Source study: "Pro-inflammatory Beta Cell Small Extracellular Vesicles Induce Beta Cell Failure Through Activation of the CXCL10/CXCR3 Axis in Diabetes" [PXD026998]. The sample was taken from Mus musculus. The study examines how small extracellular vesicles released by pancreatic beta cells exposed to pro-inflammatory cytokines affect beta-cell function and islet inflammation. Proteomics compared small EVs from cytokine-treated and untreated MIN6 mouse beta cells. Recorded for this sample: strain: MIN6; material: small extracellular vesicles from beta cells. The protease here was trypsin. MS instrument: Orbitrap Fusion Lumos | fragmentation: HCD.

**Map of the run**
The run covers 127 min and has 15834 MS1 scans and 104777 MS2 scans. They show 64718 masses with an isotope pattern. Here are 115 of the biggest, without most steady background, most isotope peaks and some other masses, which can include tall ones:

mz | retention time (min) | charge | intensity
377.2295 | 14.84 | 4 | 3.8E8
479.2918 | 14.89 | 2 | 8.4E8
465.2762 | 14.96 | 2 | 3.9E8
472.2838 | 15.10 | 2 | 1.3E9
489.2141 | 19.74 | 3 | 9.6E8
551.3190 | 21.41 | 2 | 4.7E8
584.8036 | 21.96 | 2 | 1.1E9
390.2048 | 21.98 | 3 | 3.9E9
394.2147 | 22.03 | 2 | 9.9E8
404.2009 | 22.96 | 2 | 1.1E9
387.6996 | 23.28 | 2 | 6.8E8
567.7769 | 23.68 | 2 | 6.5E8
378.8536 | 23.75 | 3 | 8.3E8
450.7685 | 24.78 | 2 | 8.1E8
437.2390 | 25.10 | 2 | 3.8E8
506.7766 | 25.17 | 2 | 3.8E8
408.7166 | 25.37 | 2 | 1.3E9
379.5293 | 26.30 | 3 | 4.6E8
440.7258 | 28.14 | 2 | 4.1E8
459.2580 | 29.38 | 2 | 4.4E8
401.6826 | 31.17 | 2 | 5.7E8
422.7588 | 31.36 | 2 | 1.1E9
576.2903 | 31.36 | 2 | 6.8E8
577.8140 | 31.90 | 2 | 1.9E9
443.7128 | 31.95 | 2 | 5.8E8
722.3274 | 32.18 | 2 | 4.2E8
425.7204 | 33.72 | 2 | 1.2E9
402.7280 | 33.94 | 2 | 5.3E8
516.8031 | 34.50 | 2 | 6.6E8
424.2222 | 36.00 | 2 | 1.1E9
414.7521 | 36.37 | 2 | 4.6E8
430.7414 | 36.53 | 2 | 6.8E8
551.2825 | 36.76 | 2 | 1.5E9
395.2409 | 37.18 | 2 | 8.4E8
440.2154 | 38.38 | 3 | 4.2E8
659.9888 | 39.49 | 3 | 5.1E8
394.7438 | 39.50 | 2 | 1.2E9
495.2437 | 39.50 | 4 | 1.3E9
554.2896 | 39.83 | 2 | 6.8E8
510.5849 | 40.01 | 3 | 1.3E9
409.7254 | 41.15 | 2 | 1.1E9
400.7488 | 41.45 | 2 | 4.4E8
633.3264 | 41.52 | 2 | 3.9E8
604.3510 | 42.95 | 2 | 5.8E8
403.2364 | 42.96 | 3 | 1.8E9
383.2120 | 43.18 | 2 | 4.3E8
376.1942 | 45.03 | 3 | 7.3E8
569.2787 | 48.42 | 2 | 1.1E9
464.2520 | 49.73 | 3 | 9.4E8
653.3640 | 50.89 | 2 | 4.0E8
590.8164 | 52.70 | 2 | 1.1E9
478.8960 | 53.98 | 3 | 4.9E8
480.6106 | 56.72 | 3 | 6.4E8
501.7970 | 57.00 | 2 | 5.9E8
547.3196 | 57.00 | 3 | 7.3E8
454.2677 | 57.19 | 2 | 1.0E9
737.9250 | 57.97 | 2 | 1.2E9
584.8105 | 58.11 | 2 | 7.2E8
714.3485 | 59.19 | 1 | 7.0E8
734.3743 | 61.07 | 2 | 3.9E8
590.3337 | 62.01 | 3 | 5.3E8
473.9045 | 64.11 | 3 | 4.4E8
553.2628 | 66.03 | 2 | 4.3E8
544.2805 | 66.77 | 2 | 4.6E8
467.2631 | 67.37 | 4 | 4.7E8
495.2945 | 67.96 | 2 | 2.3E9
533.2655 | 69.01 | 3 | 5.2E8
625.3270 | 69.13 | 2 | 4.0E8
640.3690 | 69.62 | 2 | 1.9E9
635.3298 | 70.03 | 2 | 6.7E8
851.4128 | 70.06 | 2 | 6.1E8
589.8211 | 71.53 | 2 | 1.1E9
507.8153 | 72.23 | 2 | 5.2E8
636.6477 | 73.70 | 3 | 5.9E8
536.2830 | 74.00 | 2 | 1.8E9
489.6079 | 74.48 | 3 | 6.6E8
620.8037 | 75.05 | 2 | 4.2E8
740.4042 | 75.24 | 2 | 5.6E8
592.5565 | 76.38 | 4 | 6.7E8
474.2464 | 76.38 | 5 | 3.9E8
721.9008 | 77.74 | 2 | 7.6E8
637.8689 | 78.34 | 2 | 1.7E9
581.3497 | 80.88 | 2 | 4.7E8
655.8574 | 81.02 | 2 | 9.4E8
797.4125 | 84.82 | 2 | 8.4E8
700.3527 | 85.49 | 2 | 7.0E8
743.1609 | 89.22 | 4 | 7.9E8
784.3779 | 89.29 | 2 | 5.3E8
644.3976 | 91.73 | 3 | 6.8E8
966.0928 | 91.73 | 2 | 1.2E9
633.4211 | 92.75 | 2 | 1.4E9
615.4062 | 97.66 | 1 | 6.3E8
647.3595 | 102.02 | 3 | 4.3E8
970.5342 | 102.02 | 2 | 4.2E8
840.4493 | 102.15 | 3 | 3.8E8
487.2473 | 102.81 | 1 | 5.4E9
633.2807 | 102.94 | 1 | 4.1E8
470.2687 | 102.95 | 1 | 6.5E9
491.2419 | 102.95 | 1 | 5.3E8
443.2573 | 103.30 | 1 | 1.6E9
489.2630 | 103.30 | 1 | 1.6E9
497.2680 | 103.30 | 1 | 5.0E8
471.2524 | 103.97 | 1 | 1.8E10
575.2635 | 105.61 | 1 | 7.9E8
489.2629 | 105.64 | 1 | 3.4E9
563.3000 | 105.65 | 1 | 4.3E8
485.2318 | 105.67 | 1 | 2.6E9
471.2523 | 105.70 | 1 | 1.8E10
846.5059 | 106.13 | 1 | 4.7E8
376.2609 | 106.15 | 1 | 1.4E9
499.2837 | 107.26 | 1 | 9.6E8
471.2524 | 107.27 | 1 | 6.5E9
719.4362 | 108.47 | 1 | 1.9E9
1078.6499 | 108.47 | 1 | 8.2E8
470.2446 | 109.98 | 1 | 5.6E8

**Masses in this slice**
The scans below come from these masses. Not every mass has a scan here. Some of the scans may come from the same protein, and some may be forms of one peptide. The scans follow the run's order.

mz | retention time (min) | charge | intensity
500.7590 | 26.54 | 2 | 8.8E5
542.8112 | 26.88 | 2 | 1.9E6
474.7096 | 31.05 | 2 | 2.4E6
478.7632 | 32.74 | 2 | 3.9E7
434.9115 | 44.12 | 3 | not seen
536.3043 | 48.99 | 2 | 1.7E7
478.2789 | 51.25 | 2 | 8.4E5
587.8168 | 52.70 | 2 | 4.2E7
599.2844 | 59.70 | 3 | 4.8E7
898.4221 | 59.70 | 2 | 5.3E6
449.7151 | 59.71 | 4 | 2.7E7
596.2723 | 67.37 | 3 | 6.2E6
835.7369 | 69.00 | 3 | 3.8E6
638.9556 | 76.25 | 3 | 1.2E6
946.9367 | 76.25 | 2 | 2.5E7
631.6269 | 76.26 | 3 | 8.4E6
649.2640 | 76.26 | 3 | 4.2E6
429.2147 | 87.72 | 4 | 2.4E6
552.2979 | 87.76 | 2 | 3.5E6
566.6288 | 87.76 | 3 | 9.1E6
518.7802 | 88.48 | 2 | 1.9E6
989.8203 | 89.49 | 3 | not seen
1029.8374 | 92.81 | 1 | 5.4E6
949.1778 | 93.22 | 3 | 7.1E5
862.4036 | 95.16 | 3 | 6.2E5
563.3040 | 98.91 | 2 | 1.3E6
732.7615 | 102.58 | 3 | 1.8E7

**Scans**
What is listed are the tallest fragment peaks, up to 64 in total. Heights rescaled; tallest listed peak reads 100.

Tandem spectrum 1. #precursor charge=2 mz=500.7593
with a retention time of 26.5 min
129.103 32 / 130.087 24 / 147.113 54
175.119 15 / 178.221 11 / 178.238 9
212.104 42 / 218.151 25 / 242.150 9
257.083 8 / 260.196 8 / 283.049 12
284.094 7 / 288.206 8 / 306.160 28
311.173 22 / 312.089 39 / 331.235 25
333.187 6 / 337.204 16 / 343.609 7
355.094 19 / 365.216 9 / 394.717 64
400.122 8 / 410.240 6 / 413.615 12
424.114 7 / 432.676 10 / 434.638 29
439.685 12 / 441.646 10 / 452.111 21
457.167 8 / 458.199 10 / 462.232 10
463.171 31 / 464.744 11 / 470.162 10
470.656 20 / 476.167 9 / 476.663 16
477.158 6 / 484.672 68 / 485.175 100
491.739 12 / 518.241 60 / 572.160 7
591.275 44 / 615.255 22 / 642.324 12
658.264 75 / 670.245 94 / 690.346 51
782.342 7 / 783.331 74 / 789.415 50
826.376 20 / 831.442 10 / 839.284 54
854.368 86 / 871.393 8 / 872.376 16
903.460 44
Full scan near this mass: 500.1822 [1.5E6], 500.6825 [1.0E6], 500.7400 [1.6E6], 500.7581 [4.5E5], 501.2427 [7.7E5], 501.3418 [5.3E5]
Peptide: PNVVEESAR
Certainty: high
Close rivals: n/a
Ions assigned: 690.346: y6, 789.415: y7, 591.275: y5, 903.460: y8, 212.104: b2, 311.173: b3, 175.119: y1, 462.232: y4, 333.187: y3, 410.240: b4

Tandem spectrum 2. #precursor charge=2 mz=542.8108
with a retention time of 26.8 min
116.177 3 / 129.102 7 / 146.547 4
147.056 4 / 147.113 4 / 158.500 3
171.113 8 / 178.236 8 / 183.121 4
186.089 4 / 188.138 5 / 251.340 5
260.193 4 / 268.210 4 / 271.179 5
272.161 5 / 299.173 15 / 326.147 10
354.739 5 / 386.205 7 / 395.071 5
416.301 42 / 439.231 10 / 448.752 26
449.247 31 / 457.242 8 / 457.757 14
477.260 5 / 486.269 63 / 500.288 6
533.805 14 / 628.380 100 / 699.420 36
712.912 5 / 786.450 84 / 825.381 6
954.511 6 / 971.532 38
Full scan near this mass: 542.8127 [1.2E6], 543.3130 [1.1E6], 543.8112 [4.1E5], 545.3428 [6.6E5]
Peptide: IGQSAPDIRK
Certainty: high
Close rivals: n/a
From: LOC72520 protein (LOC72520, Q811J2)
Ions assigned: 628.380: y5, 786.450: y7, 486.269: y9^2+, 416.301: y3, 971.532: y9, 699.420: y6, 449.247: y8-NH3^2+, 448.752: y8-H2O^2+, 299.173: b3, 457.757: y8^2+, 533.805: precursor-H2O^2+, 439.231: b5-H2O, 171.113: b2, 457.242: b5, 129.102: y1-H2O, 386.205: b4, 954.511: y9-NH3, 477.260: y9-H2O^2+, 271.179: a3, 186.089: int(GQ), 147.113: y1

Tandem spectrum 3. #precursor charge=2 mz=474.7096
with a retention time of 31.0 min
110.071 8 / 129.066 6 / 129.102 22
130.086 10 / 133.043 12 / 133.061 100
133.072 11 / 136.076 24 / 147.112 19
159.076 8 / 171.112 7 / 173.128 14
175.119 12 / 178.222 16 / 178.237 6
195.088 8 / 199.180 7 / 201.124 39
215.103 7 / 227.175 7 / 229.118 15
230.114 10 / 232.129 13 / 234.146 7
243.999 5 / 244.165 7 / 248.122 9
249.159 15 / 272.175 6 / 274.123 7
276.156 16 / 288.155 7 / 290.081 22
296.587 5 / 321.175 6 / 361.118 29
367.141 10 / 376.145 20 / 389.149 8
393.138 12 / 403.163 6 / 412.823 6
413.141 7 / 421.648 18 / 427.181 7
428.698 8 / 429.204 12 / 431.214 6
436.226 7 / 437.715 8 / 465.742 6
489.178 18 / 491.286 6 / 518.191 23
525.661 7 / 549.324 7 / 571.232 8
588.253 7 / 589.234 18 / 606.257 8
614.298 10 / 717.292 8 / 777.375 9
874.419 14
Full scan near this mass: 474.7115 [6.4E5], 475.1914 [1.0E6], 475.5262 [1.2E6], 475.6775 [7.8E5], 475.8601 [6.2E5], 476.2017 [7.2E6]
Peptide: DIC(cam)EAQVN
Certainty: high
Close rivals: n/a
Ions assigned: 133.061: y1, 201.124: a2, 361.118: int(C(cam)EA), 518.191: b4, 489.178: int(C(cam)EAQ), 589.234: b5, 229.118: b2, 232.129: y2, 133.043: immonium C(cam), 389.149: b3, 717.292: b6, 215.103: y2-NH3, 403.163: int(IC(cam)E)

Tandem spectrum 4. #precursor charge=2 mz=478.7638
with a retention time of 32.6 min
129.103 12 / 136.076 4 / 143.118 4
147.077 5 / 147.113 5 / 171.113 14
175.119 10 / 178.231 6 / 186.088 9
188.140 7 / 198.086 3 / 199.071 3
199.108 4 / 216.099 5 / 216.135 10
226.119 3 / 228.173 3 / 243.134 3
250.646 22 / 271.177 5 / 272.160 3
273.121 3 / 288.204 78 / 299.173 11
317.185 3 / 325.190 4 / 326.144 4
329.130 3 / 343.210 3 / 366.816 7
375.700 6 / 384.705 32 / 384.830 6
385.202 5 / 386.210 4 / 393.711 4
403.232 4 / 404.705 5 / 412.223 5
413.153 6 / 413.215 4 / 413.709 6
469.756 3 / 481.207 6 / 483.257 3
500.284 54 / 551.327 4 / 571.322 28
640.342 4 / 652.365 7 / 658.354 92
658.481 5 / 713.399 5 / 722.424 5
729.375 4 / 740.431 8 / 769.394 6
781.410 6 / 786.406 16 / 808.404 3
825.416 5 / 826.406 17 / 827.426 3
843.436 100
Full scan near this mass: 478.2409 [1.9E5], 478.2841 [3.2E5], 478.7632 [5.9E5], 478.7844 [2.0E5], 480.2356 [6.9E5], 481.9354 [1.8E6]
Against scan 2, this peptide measures about 128.09 Da lighter. Recurring here: scan 2's b2 and b3. Shifted by that mass, divided by the ion's charge: that scan's y3 to 288.204 (y2 here), y5 to 500.284 (y4 here), y6 to 571.322 (y5 here), y7 to 658.354 (y6 here), y8^2+ to 393.711 (y7^2+ here).
Peptide: IGQSAPDIR
Certainty: high
Close rivals: n/a
From: LOC72520 protein (LOC72520, Q811J2)
Ions assigned: 843.436: y8, 658.354: y6, 288.204: y2, 500.284: y4, 384.705: y7-H2O^2+, 571.322: y5, 250.646: y4^2+, 826.406: y8-NH3, 786.406: y7, 171.113: b2, 299.173: b3, 175.119: y1, 186.088: int(GQ), 769.394: y7-NH3, 413.709: y8-NH3^2+, 216.099: int(QS), 271.177: a3, 403.232: y3, 393.711: y7^2+, 413.215: y8-H2O^2+, 143.118: a2, 640.342: y6-H2O, 483.257: y4-NH3, 469.756: precursor-H2O^2+, 273.121: int(GQS), 198.086: int(QS-H2O)

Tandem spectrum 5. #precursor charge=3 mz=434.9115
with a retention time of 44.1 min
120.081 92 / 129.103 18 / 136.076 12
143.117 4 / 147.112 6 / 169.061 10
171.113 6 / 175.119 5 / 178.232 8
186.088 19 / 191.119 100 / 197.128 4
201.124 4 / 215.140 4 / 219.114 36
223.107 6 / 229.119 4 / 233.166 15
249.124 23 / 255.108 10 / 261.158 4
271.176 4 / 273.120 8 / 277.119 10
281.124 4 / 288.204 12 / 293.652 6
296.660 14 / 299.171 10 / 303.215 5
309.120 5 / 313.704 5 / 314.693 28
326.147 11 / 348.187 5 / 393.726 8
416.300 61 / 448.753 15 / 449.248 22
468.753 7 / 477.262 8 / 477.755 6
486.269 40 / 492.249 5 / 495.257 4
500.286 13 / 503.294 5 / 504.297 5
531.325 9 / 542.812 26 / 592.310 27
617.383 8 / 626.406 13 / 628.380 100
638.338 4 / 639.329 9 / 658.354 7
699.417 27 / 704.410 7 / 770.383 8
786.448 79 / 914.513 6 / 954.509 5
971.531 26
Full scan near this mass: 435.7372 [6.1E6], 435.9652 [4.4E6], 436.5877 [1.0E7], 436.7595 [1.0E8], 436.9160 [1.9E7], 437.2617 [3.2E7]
Relative to scan 2, this peptide measures about 218.11 Da heavier. The peaks in common include that scan's y1, y3, y5, y6, y7, y9 and y9^2+.
Peptide: AFIGQSAPDIRK
Certainty: high
Close rivals: n/a
From: LOC72520 protein (LOC72520, Q811J2)
Ions assigned: 191.119: a2, 628.380: y5, 120.081: immonium F, 786.448: y7, 416.300: y3, 486.269: y9^2+, 219.114: b2, 314.693: y5^2+, 699.417: y6, 971.531: y9, 542.812: y10^2+, 449.248: y8-NH3^2+, 186.088: int(GQ), 129.103: y1-H2O, 448.753: y8-H2O^2+, 233.166: int(FI-CO), 255.108: int(GQS-H2O), 299.171: int(IGQ), 531.325: y4, 393.726: y7^2+, 477.262: y9-H2O^2+, 273.120: int(GQS), 477.755: y9-NH3^2+, 914.513: y8, 147.112: y1, 171.113: int(IG), 954.509: y9-NH3, 303.215: y2, 229.119: int(DI), 201.124: int(DI-CO), 261.158: int(FI), 143.117: int(IG-CO)

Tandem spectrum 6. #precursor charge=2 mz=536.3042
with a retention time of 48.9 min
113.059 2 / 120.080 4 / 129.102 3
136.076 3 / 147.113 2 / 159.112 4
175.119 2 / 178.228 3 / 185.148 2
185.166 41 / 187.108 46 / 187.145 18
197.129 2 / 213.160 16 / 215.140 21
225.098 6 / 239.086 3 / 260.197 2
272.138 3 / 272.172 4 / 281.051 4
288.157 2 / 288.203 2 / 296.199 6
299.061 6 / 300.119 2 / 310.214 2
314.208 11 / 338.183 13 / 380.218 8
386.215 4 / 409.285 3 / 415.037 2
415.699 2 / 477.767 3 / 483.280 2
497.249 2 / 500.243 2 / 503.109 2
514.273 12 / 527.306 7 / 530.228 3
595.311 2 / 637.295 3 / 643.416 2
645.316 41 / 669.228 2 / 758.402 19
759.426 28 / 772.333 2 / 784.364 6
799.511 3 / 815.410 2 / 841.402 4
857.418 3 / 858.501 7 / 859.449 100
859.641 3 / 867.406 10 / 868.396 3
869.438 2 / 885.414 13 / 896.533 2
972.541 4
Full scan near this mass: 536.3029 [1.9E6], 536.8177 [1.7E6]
Peptide: VITIMQNPR
Certainty: high
Close rivals: n/a
From: Small ribosomal subunit protein uS13 (Rps18, P62270)
Ions assigned: 859.449: y7, 645.316: y5, 185.166: a2, 215.140: int(IT), 758.402: y6, 187.145: int(IT-CO), 213.160: b2, 514.273: y4, 314.208: b3, 296.199: b3-H2O, 972.541: y8, 386.215: y3, 272.172: y2, 477.767: y8-H2O^2+, 409.285: b4-H2O, 197.129: int(IT-H2O), 497.249: y4-NH3, 175.119: y1

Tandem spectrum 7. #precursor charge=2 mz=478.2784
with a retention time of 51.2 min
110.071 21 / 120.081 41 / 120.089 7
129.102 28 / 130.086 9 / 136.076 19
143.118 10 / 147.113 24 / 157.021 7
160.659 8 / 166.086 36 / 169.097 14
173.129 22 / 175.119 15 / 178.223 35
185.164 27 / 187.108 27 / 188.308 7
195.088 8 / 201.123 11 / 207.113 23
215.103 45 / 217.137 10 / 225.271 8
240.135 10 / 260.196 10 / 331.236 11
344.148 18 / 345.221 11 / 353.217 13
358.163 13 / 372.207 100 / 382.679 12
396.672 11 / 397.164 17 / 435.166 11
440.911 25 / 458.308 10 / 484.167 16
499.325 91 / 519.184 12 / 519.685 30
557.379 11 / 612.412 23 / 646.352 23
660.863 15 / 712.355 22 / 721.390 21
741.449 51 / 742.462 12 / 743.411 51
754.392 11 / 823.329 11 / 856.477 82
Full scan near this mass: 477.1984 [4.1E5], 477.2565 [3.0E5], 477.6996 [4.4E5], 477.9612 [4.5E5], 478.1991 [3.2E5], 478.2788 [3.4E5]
Peptide: VDELPAALK
Certainty: high
Close rivals: n/a
From: Protein GOLM2 (Golm2, Q6P2L7)
Ions assigned: 499.325: y5, 856.477: y8, 741.449: y7, 215.103: b2, 129.102: y1-H2O, 187.108: a2, 147.113: y1, 612.412: y6, 344.148: b3, 353.217: int(LPAA), 358.163: int(DEL), 331.236: y3, 240.135: int(PAA), 260.196: y2, 130.086: y1-NH3

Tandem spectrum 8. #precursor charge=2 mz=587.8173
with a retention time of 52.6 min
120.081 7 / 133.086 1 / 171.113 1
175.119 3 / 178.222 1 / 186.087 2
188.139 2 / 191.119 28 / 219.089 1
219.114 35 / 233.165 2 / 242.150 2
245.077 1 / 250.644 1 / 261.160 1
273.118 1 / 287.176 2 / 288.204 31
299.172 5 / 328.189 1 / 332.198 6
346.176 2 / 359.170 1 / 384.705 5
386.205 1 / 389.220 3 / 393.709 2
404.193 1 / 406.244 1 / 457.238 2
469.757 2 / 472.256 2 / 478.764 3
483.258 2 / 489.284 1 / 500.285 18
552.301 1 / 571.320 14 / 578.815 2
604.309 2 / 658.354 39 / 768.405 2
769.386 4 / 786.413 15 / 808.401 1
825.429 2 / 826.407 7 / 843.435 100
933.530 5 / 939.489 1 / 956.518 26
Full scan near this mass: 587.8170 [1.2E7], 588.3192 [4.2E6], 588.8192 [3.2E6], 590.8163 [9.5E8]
Against scan 5, the neutral mass is about 128.09 Da lighter. Shared peaks include scan 5's b2. Shifted by that mass: that scan's y2 to 175.119 (y1 here), y3 to 288.204 (y2 here), y5 to 500.285 (y4 here), y6 to 571.320 (y5 here), y7 to 658.354 (y6 here).
Peptide: AFIGQSAPDIR
Certainty: high
Close rivals: n/a
From: LOC72520 protein (LOC72520, Q811J2)
Ions assigned: 843.435: y8, 658.354: y6, 219.114: b2, 288.204: y2, 191.119: a2, 956.518: y9, 500.285: y4, 786.413: y7, 571.320: y5, 826.407: y8-NH3, 120.081: immonium F, 332.198: b3, 299.172: int(IGQ), 384.705: y7-H2O^2+, 769.386: y7-NH3, 175.119: y1, 389.220: b4, 478.764: y9^2+, 825.429: y8-H2O, 233.165: int(FI-CO), 393.709: y7^2+, 578.815: precursor-H2O^2+, 483.258: y4-NH3, 469.757: y9-H2O^2+, 768.405: y7-H2O, 186.087: int(GQ), 604.309: b6, 171.113: int(IG), 939.489: y9-NH3, 386.205: y3-NH3, 552.301: y10^2+, 261.160: int(FI)

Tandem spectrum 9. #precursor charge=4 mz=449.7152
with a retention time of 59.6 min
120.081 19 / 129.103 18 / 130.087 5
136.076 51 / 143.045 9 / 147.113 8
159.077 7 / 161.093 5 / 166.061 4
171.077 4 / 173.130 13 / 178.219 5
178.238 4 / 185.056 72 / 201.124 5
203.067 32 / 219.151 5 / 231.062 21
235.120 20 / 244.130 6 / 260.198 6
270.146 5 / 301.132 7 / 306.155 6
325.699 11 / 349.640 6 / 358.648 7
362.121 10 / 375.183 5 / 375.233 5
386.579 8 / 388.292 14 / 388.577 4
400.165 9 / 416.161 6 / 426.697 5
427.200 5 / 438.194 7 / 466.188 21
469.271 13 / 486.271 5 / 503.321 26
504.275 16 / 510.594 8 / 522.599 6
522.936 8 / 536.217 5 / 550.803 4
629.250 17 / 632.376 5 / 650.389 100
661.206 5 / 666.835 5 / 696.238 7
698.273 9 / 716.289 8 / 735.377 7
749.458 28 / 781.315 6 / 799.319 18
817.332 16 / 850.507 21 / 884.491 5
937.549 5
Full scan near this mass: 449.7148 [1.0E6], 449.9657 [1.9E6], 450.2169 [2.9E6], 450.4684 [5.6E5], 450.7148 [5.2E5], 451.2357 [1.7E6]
Peptide: DDPHAC(cam)YSTVFDKLK
Certainty: high
Close rivals: n/a
Ions assigned: 650.389: y5, 136.076: immonium Y, 203.067: a2, 749.458: y6, 503.321: y4, 231.062: b2, 466.188: int(PHAC(cam)), 850.507: y7, 235.120: int(PH), 120.081: immonium F, 129.103: y1-H2O, 629.250: int(PHAC(cam)Y), 388.292: y3, 469.271: y8^2+, 173.130: int(TV-CO), 325.699: y5^2+, 716.289: int(PHAC(cam)YS), 147.113: y1, 522.936: y13^3+ 13C, 696.238: b6, 244.130: int(DK), 260.198: y2, 522.599: y13^3+, 306.155: int(PHA), 632.376: y5-H2O, 536.217: b5, 375.233: y6^2+, 201.124: int(TV), 130.087: y1-NH3, 550.803: y9^2+

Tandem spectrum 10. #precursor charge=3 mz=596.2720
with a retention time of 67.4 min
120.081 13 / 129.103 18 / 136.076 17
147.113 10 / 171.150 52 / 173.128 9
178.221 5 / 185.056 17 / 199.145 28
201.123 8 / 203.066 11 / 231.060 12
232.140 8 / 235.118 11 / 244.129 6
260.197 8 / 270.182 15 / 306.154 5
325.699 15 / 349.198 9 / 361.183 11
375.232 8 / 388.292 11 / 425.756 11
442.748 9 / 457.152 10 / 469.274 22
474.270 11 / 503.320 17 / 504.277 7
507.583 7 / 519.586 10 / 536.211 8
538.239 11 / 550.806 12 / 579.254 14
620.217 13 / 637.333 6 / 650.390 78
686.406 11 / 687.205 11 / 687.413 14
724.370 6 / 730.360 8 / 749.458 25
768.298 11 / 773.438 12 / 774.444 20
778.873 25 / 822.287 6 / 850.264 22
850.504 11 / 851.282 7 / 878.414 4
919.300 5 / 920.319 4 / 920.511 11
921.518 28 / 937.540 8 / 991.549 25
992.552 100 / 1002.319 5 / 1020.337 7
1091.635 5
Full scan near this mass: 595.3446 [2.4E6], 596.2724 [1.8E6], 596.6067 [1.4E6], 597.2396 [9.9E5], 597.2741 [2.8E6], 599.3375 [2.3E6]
Compared with scan 9, the neutral mass is about 9.04 Da lighter. The peaks in common include that scan's y4, y5, y5^2+, y6, y6^2+, y7, y8^2+ and y9^2+. Moved by the same mass, divided by the ion's charge: scan 9's b6 to 687.205, y13^3+ to 519.586.
Peptide: DDPHAC(triox)YSTVFDKLK
Certainty: fairly high
Close rivals: n/a
Ions assigned: 650.390: y5, 749.458: y6, 778.873: y13^2+, 469.274: y8^2+, 850.264: b7, 129.103: y1-H2O, 503.320: y4, 136.076: immonium Y, 325.699: y5^2+, 120.081: immonium F, 620.217: int(PHAC(triox)Y), 550.806: y9^2+, 231.060: b2, 850.504: y7, 920.511: y8-NH3, 235.118: int(PH), 203.066: a2, 388.292: y3, 687.205: b6, 425.756: y7^2+, 519.586: y13^3+, 457.152: int(PHAC(triox)), 147.113: y1, 173.128: int(TV-CO), 730.360: y12^2+, 375.232: y6^2+, 260.197: y2, 937.540: y8, 536.211: b5, 201.123: int(TV), 1020.337: b9-H2O, 244.129: int(DK), 306.154: int(PHA), 919.300: b8-H2O

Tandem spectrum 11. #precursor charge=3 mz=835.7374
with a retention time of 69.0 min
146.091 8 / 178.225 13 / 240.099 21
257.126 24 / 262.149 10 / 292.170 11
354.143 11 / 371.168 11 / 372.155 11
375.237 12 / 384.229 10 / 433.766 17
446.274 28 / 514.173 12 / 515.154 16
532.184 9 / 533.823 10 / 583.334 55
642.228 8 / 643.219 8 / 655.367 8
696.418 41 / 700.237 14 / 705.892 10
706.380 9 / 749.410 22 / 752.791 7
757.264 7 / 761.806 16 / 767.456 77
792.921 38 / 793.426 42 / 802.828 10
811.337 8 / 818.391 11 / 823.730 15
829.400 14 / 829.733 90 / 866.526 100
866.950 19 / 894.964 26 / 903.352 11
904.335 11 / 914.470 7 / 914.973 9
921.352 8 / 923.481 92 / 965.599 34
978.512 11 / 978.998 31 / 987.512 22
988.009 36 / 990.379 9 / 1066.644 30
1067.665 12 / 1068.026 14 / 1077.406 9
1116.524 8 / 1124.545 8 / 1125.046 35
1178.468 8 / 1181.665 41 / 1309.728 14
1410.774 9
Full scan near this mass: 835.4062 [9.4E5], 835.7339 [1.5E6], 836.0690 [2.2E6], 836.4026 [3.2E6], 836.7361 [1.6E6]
Peptide: QQN(deam)C(cam)QGGFSSTQDTVVALHALSR
Certainty: fairly high
Close rivals: n/a
Ions assigned: 866.526: y8, 923.481: y18^2+, 829.733: precursor-H2O^3+, 767.456: y7, 583.334: y5, 793.426: y15^2+ 13C, 696.418: y6, 1181.665: y11, 792.921: y15^2+, 988.009: y19^2+ 13C, 1125.046: y21^2+, 965.599: y9, 978.998: y19-NH3^2+, 1066.644: y10, 446.274: y4, 894.964: y17^2+, 257.126: b2, 749.410: y14^2+, 987.512: y19^2+, 240.099: b2-NH3, 433.766: y8^2+, 515.154: b4-NH3, 700.237: b6-NH3, 1309.728: y12, 375.237: y3, 514.173: b4-H2O, 904.335: b8-NH3, 903.352: b8-H2O, 354.143: b3-H2O, 292.170: y5^2+, 978.512: y19-H2O^2+, 372.155: b3, 705.892: y13^2+, 533.823: y10^2+, 384.229: y7^2+, 262.149: y2, 532.184: b4, 1077.406: b10-H2O, 1410.774: y13, 914.973: y18-NH3^2+, 990.379: b9-H2O, 643.219: b5-NH3, 655.367: y12^2+, 1178.468: b11-H2O, 642.228: b5-H2O, 1116.524: y21-NH3^2+, 921.352: b8, 757.264: b7-NH3, 914.470: y18-H2O^2+

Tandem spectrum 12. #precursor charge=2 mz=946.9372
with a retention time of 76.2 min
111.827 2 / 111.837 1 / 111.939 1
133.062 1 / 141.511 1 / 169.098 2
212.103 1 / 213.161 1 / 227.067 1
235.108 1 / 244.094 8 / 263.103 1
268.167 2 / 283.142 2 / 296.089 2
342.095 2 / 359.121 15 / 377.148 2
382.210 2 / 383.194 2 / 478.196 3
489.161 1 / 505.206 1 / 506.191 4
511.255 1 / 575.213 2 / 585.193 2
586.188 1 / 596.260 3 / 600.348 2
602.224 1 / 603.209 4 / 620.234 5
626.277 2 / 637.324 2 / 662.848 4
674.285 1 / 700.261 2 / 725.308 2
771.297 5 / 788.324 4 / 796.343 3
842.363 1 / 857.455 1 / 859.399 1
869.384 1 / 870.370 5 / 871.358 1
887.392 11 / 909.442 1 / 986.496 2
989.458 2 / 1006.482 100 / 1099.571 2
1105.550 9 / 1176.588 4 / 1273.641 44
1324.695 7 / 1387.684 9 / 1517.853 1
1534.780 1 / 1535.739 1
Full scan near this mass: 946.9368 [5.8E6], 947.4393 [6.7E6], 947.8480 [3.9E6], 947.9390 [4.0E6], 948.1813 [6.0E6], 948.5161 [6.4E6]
Peptide: DQDFNPAVPLAENFC(cam)R
Certainty: high
Close rivals: n/a
Ions assigned: 1006.482: y8, 1273.641: y11, 359.121: b3, 887.392: b8, 1105.550: y9, 1387.684: y12, 244.094: b2, 620.234: b5, 771.297: b7-NH3, 870.370: b8-NH3, 788.324: b7, 1176.588: y10, 603.209: b5-NH3, 506.191: b4, 796.343: y6, 478.196: a4, 596.260: y4, 725.308: y5, 989.458: y8-NH3, 637.324: y11^2+, 342.095: b3-NH3, 377.148: int(DFN), 268.167: int(PAV), 700.261: b6-NH3, 283.142: int(NPA), 169.098: int(PA), 382.210: int(NPAV), 859.399: a8, 489.161: b4-NH3, 212.103: int(NP), 227.067: b2-NH3, 505.206: int(QDFN), 869.384: b8-H2O, 602.224: b5-H2O, 263.103: int(DF), 235.108: int(DF-CO)
Likely also present: IVIFQSKPEIQYAPQLEQEPTNLR (3+), giving 213.161: b2, 600.348: y5, 857.455: y7, 986.496: y8, 1099.571: y9, 1324.695: y11

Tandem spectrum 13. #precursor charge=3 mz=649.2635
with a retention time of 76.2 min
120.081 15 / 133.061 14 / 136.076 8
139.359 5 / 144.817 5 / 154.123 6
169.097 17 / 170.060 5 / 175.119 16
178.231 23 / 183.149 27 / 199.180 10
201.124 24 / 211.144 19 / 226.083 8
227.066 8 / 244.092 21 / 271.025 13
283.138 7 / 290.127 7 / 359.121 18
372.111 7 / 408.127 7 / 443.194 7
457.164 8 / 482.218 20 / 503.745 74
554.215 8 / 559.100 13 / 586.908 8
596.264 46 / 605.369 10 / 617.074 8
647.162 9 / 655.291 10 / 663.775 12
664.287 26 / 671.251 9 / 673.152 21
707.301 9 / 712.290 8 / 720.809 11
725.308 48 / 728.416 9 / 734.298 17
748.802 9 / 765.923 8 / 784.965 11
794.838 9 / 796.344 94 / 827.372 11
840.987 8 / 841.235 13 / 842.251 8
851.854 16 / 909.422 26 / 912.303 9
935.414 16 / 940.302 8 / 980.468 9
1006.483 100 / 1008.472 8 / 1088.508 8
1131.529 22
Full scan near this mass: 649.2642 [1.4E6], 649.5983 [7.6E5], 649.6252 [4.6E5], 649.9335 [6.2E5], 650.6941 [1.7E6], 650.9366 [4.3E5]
Compared with scan 12, the neutral mass is about 52.91 Da heavier. Recurring here: scan 12's b2, y4, y5, y6 and y8. Moved by the same mass: scan 12's b4 to 559.100, b5 to 673.152, b7 to 841.235, b8 to 940.302.
Peptide: DQDFNPAVPLAENFC(cam)R plus an iron(III) ion in place of three protons (+52.911 Da), site not determined
Certainty: fairly high
Close rivals: n/a
Ions assigned: 1006.483: y8, 796.344: y6, 503.745: y8^2+, 725.308: y5, 596.264: y4, 183.149: int(PL-CO), 909.422: y7, 673.152: b5, 244.092: b2, 482.218: y3, 211.144: int(PL), 169.097: int(PA), 851.854: y14^2+, 175.119: y1, 120.081: immonium F, 841.235: b7, 559.100: b4, 707.301: y5-H2O, 912.303: a8, 226.083: b2-H2O, 940.302: b8, 1088.508: y9-NH3, 227.066: b2-NH3

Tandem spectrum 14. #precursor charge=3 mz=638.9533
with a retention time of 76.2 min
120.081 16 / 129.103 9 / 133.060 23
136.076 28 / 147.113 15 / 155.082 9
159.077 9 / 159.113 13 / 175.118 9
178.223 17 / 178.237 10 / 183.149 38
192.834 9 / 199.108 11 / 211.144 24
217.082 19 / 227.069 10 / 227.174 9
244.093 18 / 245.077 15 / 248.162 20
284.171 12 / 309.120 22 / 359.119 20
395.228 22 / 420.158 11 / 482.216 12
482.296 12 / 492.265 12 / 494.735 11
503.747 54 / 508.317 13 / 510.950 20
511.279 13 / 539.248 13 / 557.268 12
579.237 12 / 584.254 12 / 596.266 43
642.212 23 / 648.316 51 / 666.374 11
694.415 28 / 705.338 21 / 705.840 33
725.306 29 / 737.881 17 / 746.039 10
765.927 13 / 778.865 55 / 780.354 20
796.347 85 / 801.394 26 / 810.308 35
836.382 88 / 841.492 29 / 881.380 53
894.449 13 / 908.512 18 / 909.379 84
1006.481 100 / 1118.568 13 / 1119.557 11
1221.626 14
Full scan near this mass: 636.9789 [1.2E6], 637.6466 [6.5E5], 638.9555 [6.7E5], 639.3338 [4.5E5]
Peptide: unidentified

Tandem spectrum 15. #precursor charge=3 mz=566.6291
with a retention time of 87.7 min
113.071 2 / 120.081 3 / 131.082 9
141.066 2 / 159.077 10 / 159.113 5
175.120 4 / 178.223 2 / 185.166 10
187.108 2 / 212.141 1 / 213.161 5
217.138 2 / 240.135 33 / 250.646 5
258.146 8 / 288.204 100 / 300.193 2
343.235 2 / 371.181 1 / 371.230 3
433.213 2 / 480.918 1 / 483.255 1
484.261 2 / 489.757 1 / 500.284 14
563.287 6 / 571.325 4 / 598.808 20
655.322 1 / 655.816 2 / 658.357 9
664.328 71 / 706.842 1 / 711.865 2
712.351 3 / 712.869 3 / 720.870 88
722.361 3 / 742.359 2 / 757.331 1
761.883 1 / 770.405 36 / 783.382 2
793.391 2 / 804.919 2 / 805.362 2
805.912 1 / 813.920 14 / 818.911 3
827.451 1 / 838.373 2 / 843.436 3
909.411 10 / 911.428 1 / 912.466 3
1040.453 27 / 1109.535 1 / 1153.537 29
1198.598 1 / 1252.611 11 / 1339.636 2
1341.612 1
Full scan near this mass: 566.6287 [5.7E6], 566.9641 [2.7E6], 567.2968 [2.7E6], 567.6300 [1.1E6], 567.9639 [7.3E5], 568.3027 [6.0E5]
Peptide: unassigned

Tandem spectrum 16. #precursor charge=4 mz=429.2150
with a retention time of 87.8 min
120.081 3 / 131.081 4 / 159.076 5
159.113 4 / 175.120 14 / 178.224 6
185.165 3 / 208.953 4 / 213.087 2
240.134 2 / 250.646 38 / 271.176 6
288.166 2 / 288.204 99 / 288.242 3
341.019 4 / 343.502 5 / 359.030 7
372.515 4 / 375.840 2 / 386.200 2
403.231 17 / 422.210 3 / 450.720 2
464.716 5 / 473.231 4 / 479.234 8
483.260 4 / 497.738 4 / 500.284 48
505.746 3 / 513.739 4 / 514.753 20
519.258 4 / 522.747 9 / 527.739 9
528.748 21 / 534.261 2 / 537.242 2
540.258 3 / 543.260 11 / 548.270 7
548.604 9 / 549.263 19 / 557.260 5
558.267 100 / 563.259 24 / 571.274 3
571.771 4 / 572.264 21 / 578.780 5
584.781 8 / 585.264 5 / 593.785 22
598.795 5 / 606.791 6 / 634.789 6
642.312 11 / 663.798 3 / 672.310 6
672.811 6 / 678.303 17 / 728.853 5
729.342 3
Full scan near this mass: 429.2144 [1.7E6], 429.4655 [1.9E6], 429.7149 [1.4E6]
Peptide: no peptide assigned

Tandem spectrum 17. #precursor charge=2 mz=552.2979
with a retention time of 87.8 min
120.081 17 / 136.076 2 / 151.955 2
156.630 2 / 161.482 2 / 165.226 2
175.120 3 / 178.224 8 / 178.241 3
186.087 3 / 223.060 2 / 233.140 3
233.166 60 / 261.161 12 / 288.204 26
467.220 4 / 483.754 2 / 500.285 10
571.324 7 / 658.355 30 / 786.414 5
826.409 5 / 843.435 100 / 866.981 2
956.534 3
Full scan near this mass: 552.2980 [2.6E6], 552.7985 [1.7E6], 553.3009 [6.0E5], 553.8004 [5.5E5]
Relative to scan 8, the neutral mass is about 71.04 Da lighter. Recurring here: that scan's y1, y2, y4, y5, y6, y7 and y8. Shifted by that mass: scan 8's b3 to 261.161 (b2 here).
Peptide: FIGQSAPDIR
Certainty: high
Close rivals: n/a
From: LOC72520 protein (LOC72520, Q811J2)
Ions assigned: 843.435: y8, 233.166: a2, 658.355: y6, 288.204: y2, 120.081: immonium F, 261.161: b2, 500.285: y4, 571.324: y5, 786.414: y7, 826.409: y8-NH3, 175.120: y1, 186.087: int(GQ)

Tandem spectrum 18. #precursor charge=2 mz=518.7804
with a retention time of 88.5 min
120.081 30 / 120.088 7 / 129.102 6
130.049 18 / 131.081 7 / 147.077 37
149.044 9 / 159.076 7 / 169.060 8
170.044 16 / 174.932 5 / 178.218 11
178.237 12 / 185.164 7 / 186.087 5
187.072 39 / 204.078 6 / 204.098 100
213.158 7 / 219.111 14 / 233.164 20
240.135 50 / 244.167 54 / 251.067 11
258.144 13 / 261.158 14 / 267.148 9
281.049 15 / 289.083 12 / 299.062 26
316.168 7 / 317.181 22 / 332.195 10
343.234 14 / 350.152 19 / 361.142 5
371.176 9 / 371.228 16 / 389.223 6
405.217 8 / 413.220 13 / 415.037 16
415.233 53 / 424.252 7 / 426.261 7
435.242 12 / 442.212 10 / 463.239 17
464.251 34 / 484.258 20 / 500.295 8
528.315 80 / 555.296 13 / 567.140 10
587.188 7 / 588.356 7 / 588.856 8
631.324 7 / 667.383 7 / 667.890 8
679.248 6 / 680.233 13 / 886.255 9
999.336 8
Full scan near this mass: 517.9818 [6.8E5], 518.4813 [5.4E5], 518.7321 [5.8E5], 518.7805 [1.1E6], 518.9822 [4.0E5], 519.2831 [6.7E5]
Peptide: ASVIMAFIGQ
Certainty: high
Close rivals: n/a
From: LOC72520 protein (LOC72520, Q811J2)
Ions assigned: 204.098: y2, 240.135: b3-H2O, 187.072: y2-NH3, 147.077: y1, 464.251: y4, 120.081: immonium F, 317.181: y3, 484.258: b5-H2O, 350.152: int(MAF), 130.049: y1-NH3, 463.239: int(IMAF), 371.228: b4, 343.234: a4, 555.296: b6-H2O, 258.144: b3, 332.195: int(AFI), 316.168: int(IMA), 159.076: b2, 131.081: a2, 186.087: y2-H2O

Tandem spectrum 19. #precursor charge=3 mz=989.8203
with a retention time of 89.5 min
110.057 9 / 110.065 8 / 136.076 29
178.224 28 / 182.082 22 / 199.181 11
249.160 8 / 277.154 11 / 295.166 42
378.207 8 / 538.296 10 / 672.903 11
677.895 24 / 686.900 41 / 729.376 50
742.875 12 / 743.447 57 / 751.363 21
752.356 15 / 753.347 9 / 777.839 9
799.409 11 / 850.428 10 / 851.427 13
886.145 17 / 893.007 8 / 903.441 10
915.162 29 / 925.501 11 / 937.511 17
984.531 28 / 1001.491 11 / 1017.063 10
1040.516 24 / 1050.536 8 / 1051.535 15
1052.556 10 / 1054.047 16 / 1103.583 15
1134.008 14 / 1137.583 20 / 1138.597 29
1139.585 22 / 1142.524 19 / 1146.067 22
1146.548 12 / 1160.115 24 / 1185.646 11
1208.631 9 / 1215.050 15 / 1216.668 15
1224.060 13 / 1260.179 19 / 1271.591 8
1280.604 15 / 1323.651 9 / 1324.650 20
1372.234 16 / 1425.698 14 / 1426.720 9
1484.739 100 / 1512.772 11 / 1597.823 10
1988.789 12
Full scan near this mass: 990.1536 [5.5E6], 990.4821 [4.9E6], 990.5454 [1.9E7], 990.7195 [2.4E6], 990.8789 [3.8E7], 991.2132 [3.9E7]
Peptide: IEGSDKVPVDPATYGQFYGGDSYIILY
Certainty: fairly high
Close rivals: n/a
Ions assigned: 729.376: b7, 295.166: y2, 136.076: immonium Y, 1040.516: b10, 182.082: y1, 1137.583: b11, 1142.524: b22^2+, 1280.604: b24^2+, 1215.050: b23-H2O^2+, 1134.008: b22-NH3^2+, 1224.060: b23^2+, 925.501: b9, 277.154: y2-H2O, 1208.631: b12, 1271.591: b24-H2O^2+

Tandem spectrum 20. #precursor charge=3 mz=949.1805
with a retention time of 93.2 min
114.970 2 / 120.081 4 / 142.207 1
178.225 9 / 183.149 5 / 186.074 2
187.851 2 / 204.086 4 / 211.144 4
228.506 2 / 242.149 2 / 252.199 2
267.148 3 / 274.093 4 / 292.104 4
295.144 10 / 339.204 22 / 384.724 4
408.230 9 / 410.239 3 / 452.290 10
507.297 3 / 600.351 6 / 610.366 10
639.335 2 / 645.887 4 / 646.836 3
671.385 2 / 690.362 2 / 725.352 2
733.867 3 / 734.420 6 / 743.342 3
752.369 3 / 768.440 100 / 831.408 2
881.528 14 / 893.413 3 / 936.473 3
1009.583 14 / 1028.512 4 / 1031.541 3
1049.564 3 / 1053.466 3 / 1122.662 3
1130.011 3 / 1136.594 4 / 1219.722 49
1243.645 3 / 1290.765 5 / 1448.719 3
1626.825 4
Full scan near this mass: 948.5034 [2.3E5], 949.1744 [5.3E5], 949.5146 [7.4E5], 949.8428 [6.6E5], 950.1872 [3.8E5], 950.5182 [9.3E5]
Peptide: FFIVNIDSLSSSSSAAPIQIPAPASVAR
Certainty: high
Close rivals: n/a
From: Dipeptidyl peptidase 4 (Dpp4, P28843)
Ions assigned: 768.440: y8, 1219.722: y12, 339.204: int(PIQ), 1009.583: y10, 881.528: y9, 610.366: y12^2+, 295.144: b2, 452.290: int(PIQI), 408.230: b3, 600.351: y6, 734.420: b6, 183.149: int(PI-CO), 1290.765: y13, 1626.825: b16, 120.081: immonium F, 211.144: int(PI), 384.724: y8^2+, 1136.594: b10, 645.887: y13^2+, 1031.541: b9-H2O, 267.148: a2, 936.473: b8, 507.297: b4, 1049.564: b9, 410.239: int(APIQ), 1122.662: y11, 671.385: y7, 242.149: int(IQ)

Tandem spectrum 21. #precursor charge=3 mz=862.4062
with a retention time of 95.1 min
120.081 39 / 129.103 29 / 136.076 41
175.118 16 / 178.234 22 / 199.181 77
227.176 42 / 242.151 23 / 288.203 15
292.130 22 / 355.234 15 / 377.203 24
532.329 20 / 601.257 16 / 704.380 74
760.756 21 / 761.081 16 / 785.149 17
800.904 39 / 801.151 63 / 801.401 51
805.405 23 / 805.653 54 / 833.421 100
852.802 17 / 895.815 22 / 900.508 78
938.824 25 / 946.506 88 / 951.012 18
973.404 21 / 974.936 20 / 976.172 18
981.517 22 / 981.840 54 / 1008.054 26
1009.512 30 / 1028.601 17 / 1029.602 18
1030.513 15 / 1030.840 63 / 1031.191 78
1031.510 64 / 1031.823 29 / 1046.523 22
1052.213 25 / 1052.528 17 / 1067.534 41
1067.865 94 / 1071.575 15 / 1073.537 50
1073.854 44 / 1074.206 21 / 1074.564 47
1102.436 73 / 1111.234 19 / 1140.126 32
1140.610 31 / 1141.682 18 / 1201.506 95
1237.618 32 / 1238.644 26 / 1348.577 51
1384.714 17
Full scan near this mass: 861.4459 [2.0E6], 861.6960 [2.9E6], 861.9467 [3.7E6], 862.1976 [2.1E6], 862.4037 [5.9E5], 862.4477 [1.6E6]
Peptide: DYHIEEGEEVFYQLEGDMLLR
Certainty: fairly high
Close rivals: DYHIEEGEEVFYQLEGDMILR [very low]
The sequence fits with Ile and with Leu.
Ions assigned, assuming the first: 833.421: y7, 1201.506: b10, 946.506: y8, 704.380: y6, 1102.436: b9, 1348.577: b11, 1074.564: y9, 136.076: immonium Y, 120.081: immonium F, 1237.618: y10, 973.404: b8, 532.329: y4, 175.118: y1, 601.257: b10^2+, 288.203: y2
Likely also present: ILQM(ox)EEEYIHQLC(cam)EDIIQLKPDVVITEK (4+), giving 227.176: b2, 355.234: b3, 377.203: y3, 900.508: y8, 1028.601: y9, 1141.682: y10

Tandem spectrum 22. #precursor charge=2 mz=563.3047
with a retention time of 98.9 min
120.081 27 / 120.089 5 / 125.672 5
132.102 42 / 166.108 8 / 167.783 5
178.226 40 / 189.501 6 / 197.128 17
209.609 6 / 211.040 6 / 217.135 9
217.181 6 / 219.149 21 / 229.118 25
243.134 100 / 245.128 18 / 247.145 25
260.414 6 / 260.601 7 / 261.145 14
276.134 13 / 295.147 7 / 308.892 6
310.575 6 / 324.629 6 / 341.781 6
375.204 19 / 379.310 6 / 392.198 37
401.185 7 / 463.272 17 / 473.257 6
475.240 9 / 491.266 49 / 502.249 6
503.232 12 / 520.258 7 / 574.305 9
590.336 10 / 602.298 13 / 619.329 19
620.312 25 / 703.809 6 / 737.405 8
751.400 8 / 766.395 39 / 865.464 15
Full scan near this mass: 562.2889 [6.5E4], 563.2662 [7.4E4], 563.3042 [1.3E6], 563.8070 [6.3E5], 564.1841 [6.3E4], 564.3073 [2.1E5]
Peptide: VFQPFFVEL
Certainty: high
Close rivals: n/a
Ions assigned: 243.134: y2-H2O, 491.266: int(PFFV), 132.102: y1, 766.395: b6, 392.198: int(PFF), 120.081: immonium F, 229.118: int(VE), 620.312: int(PFFVE), 247.145: b2, 219.149: a2, 619.329: b5, 375.204: b3, 245.128: int(PF), 865.464: b7, 261.145: y2, 602.298: b5-NH3, 276.134: int(FQ), 217.135: int(PF-CO), 751.400: y6, 295.147: int(FF), 520.258: int(FQPF)

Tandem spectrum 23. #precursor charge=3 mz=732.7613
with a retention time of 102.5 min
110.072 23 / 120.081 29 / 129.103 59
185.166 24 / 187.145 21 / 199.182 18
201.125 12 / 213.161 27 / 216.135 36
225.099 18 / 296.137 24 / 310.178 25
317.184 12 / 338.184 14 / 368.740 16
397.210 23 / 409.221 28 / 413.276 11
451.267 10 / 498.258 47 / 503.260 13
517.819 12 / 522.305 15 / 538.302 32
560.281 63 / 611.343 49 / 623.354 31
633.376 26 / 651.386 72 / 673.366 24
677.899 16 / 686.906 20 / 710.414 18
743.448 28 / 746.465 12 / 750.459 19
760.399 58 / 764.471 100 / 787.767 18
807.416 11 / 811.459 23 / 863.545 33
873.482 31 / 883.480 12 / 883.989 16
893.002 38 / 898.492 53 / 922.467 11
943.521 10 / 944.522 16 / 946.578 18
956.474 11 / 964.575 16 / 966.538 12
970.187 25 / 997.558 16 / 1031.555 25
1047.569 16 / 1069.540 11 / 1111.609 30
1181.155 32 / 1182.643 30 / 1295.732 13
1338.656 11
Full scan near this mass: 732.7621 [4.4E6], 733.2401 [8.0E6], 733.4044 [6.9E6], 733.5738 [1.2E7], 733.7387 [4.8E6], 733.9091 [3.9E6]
Peptide: no peptide assigned

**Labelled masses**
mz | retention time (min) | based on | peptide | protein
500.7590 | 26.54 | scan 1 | PNVVEESAR | -
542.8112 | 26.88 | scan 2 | IGQSAPDIRK | LOC72520 protein (Q811J2)
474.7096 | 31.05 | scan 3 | DIC(cam)EAQVN | -
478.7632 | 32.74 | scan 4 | IGQSAPDIR | LOC72520 protein (Q811J2)
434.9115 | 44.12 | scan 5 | AFIGQSAPDIRK | LOC72520 protein (Q811J2)
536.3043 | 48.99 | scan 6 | VITIMQNPR | Rps18
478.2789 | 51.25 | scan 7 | VDELPAALK | Golm2
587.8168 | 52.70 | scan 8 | AFIGQSAPDIR | LOC72520 protein (Q811J2)
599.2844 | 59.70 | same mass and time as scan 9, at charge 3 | DDPHAC(cam)YSTVFDKLK | -
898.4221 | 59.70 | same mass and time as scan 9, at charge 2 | DDPHAC(cam)YSTVFDKLK | -
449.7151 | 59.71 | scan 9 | DDPHAC(cam)YSTVFDKLK | -
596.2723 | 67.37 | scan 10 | DDPHAC(triox)YSTVFDKLK | -
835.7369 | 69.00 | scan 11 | QQN(deam)C(cam)QGGFSSTQDTVVALHALSR | -
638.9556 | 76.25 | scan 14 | no label | -
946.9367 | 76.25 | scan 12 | DQDFNPAVPLAENFC(cam)R | -
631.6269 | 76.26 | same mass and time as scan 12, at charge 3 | DQDFNPAVPLAENFC(cam)R | -
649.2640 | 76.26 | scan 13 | DQDFNPAVPLAENFC(cam)R plus an iron(III) ion in place of three protons (+52.911 Da), site not determined | -
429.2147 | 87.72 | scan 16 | no label | -
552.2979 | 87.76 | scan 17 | FIGQSAPDIR | LOC72520 protein (Q811J2)
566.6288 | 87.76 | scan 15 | no label | -
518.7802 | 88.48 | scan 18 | ASVIMAFIGQ | LOC72520 protein (Q811J2)
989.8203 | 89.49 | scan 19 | IEGSDKVPVDPATYGQFYGGDSYIILY | -
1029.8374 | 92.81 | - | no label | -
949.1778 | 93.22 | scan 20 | FFIVNIDSLSSSSSAAPIQIPAPASVAR | Dpp4
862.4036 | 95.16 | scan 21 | DYHIEEGEEVFYQLEGDMLLR | -
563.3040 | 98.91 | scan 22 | VFQPFFVEL | -
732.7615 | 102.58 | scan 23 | no label | -

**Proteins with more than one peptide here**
- Scans 2, 4, 5, 8, 17 and 18: 6 peptides of LOC72520 protein (LOC72520, Q811J2). These scans cover residues 439-455 of its 496 residues.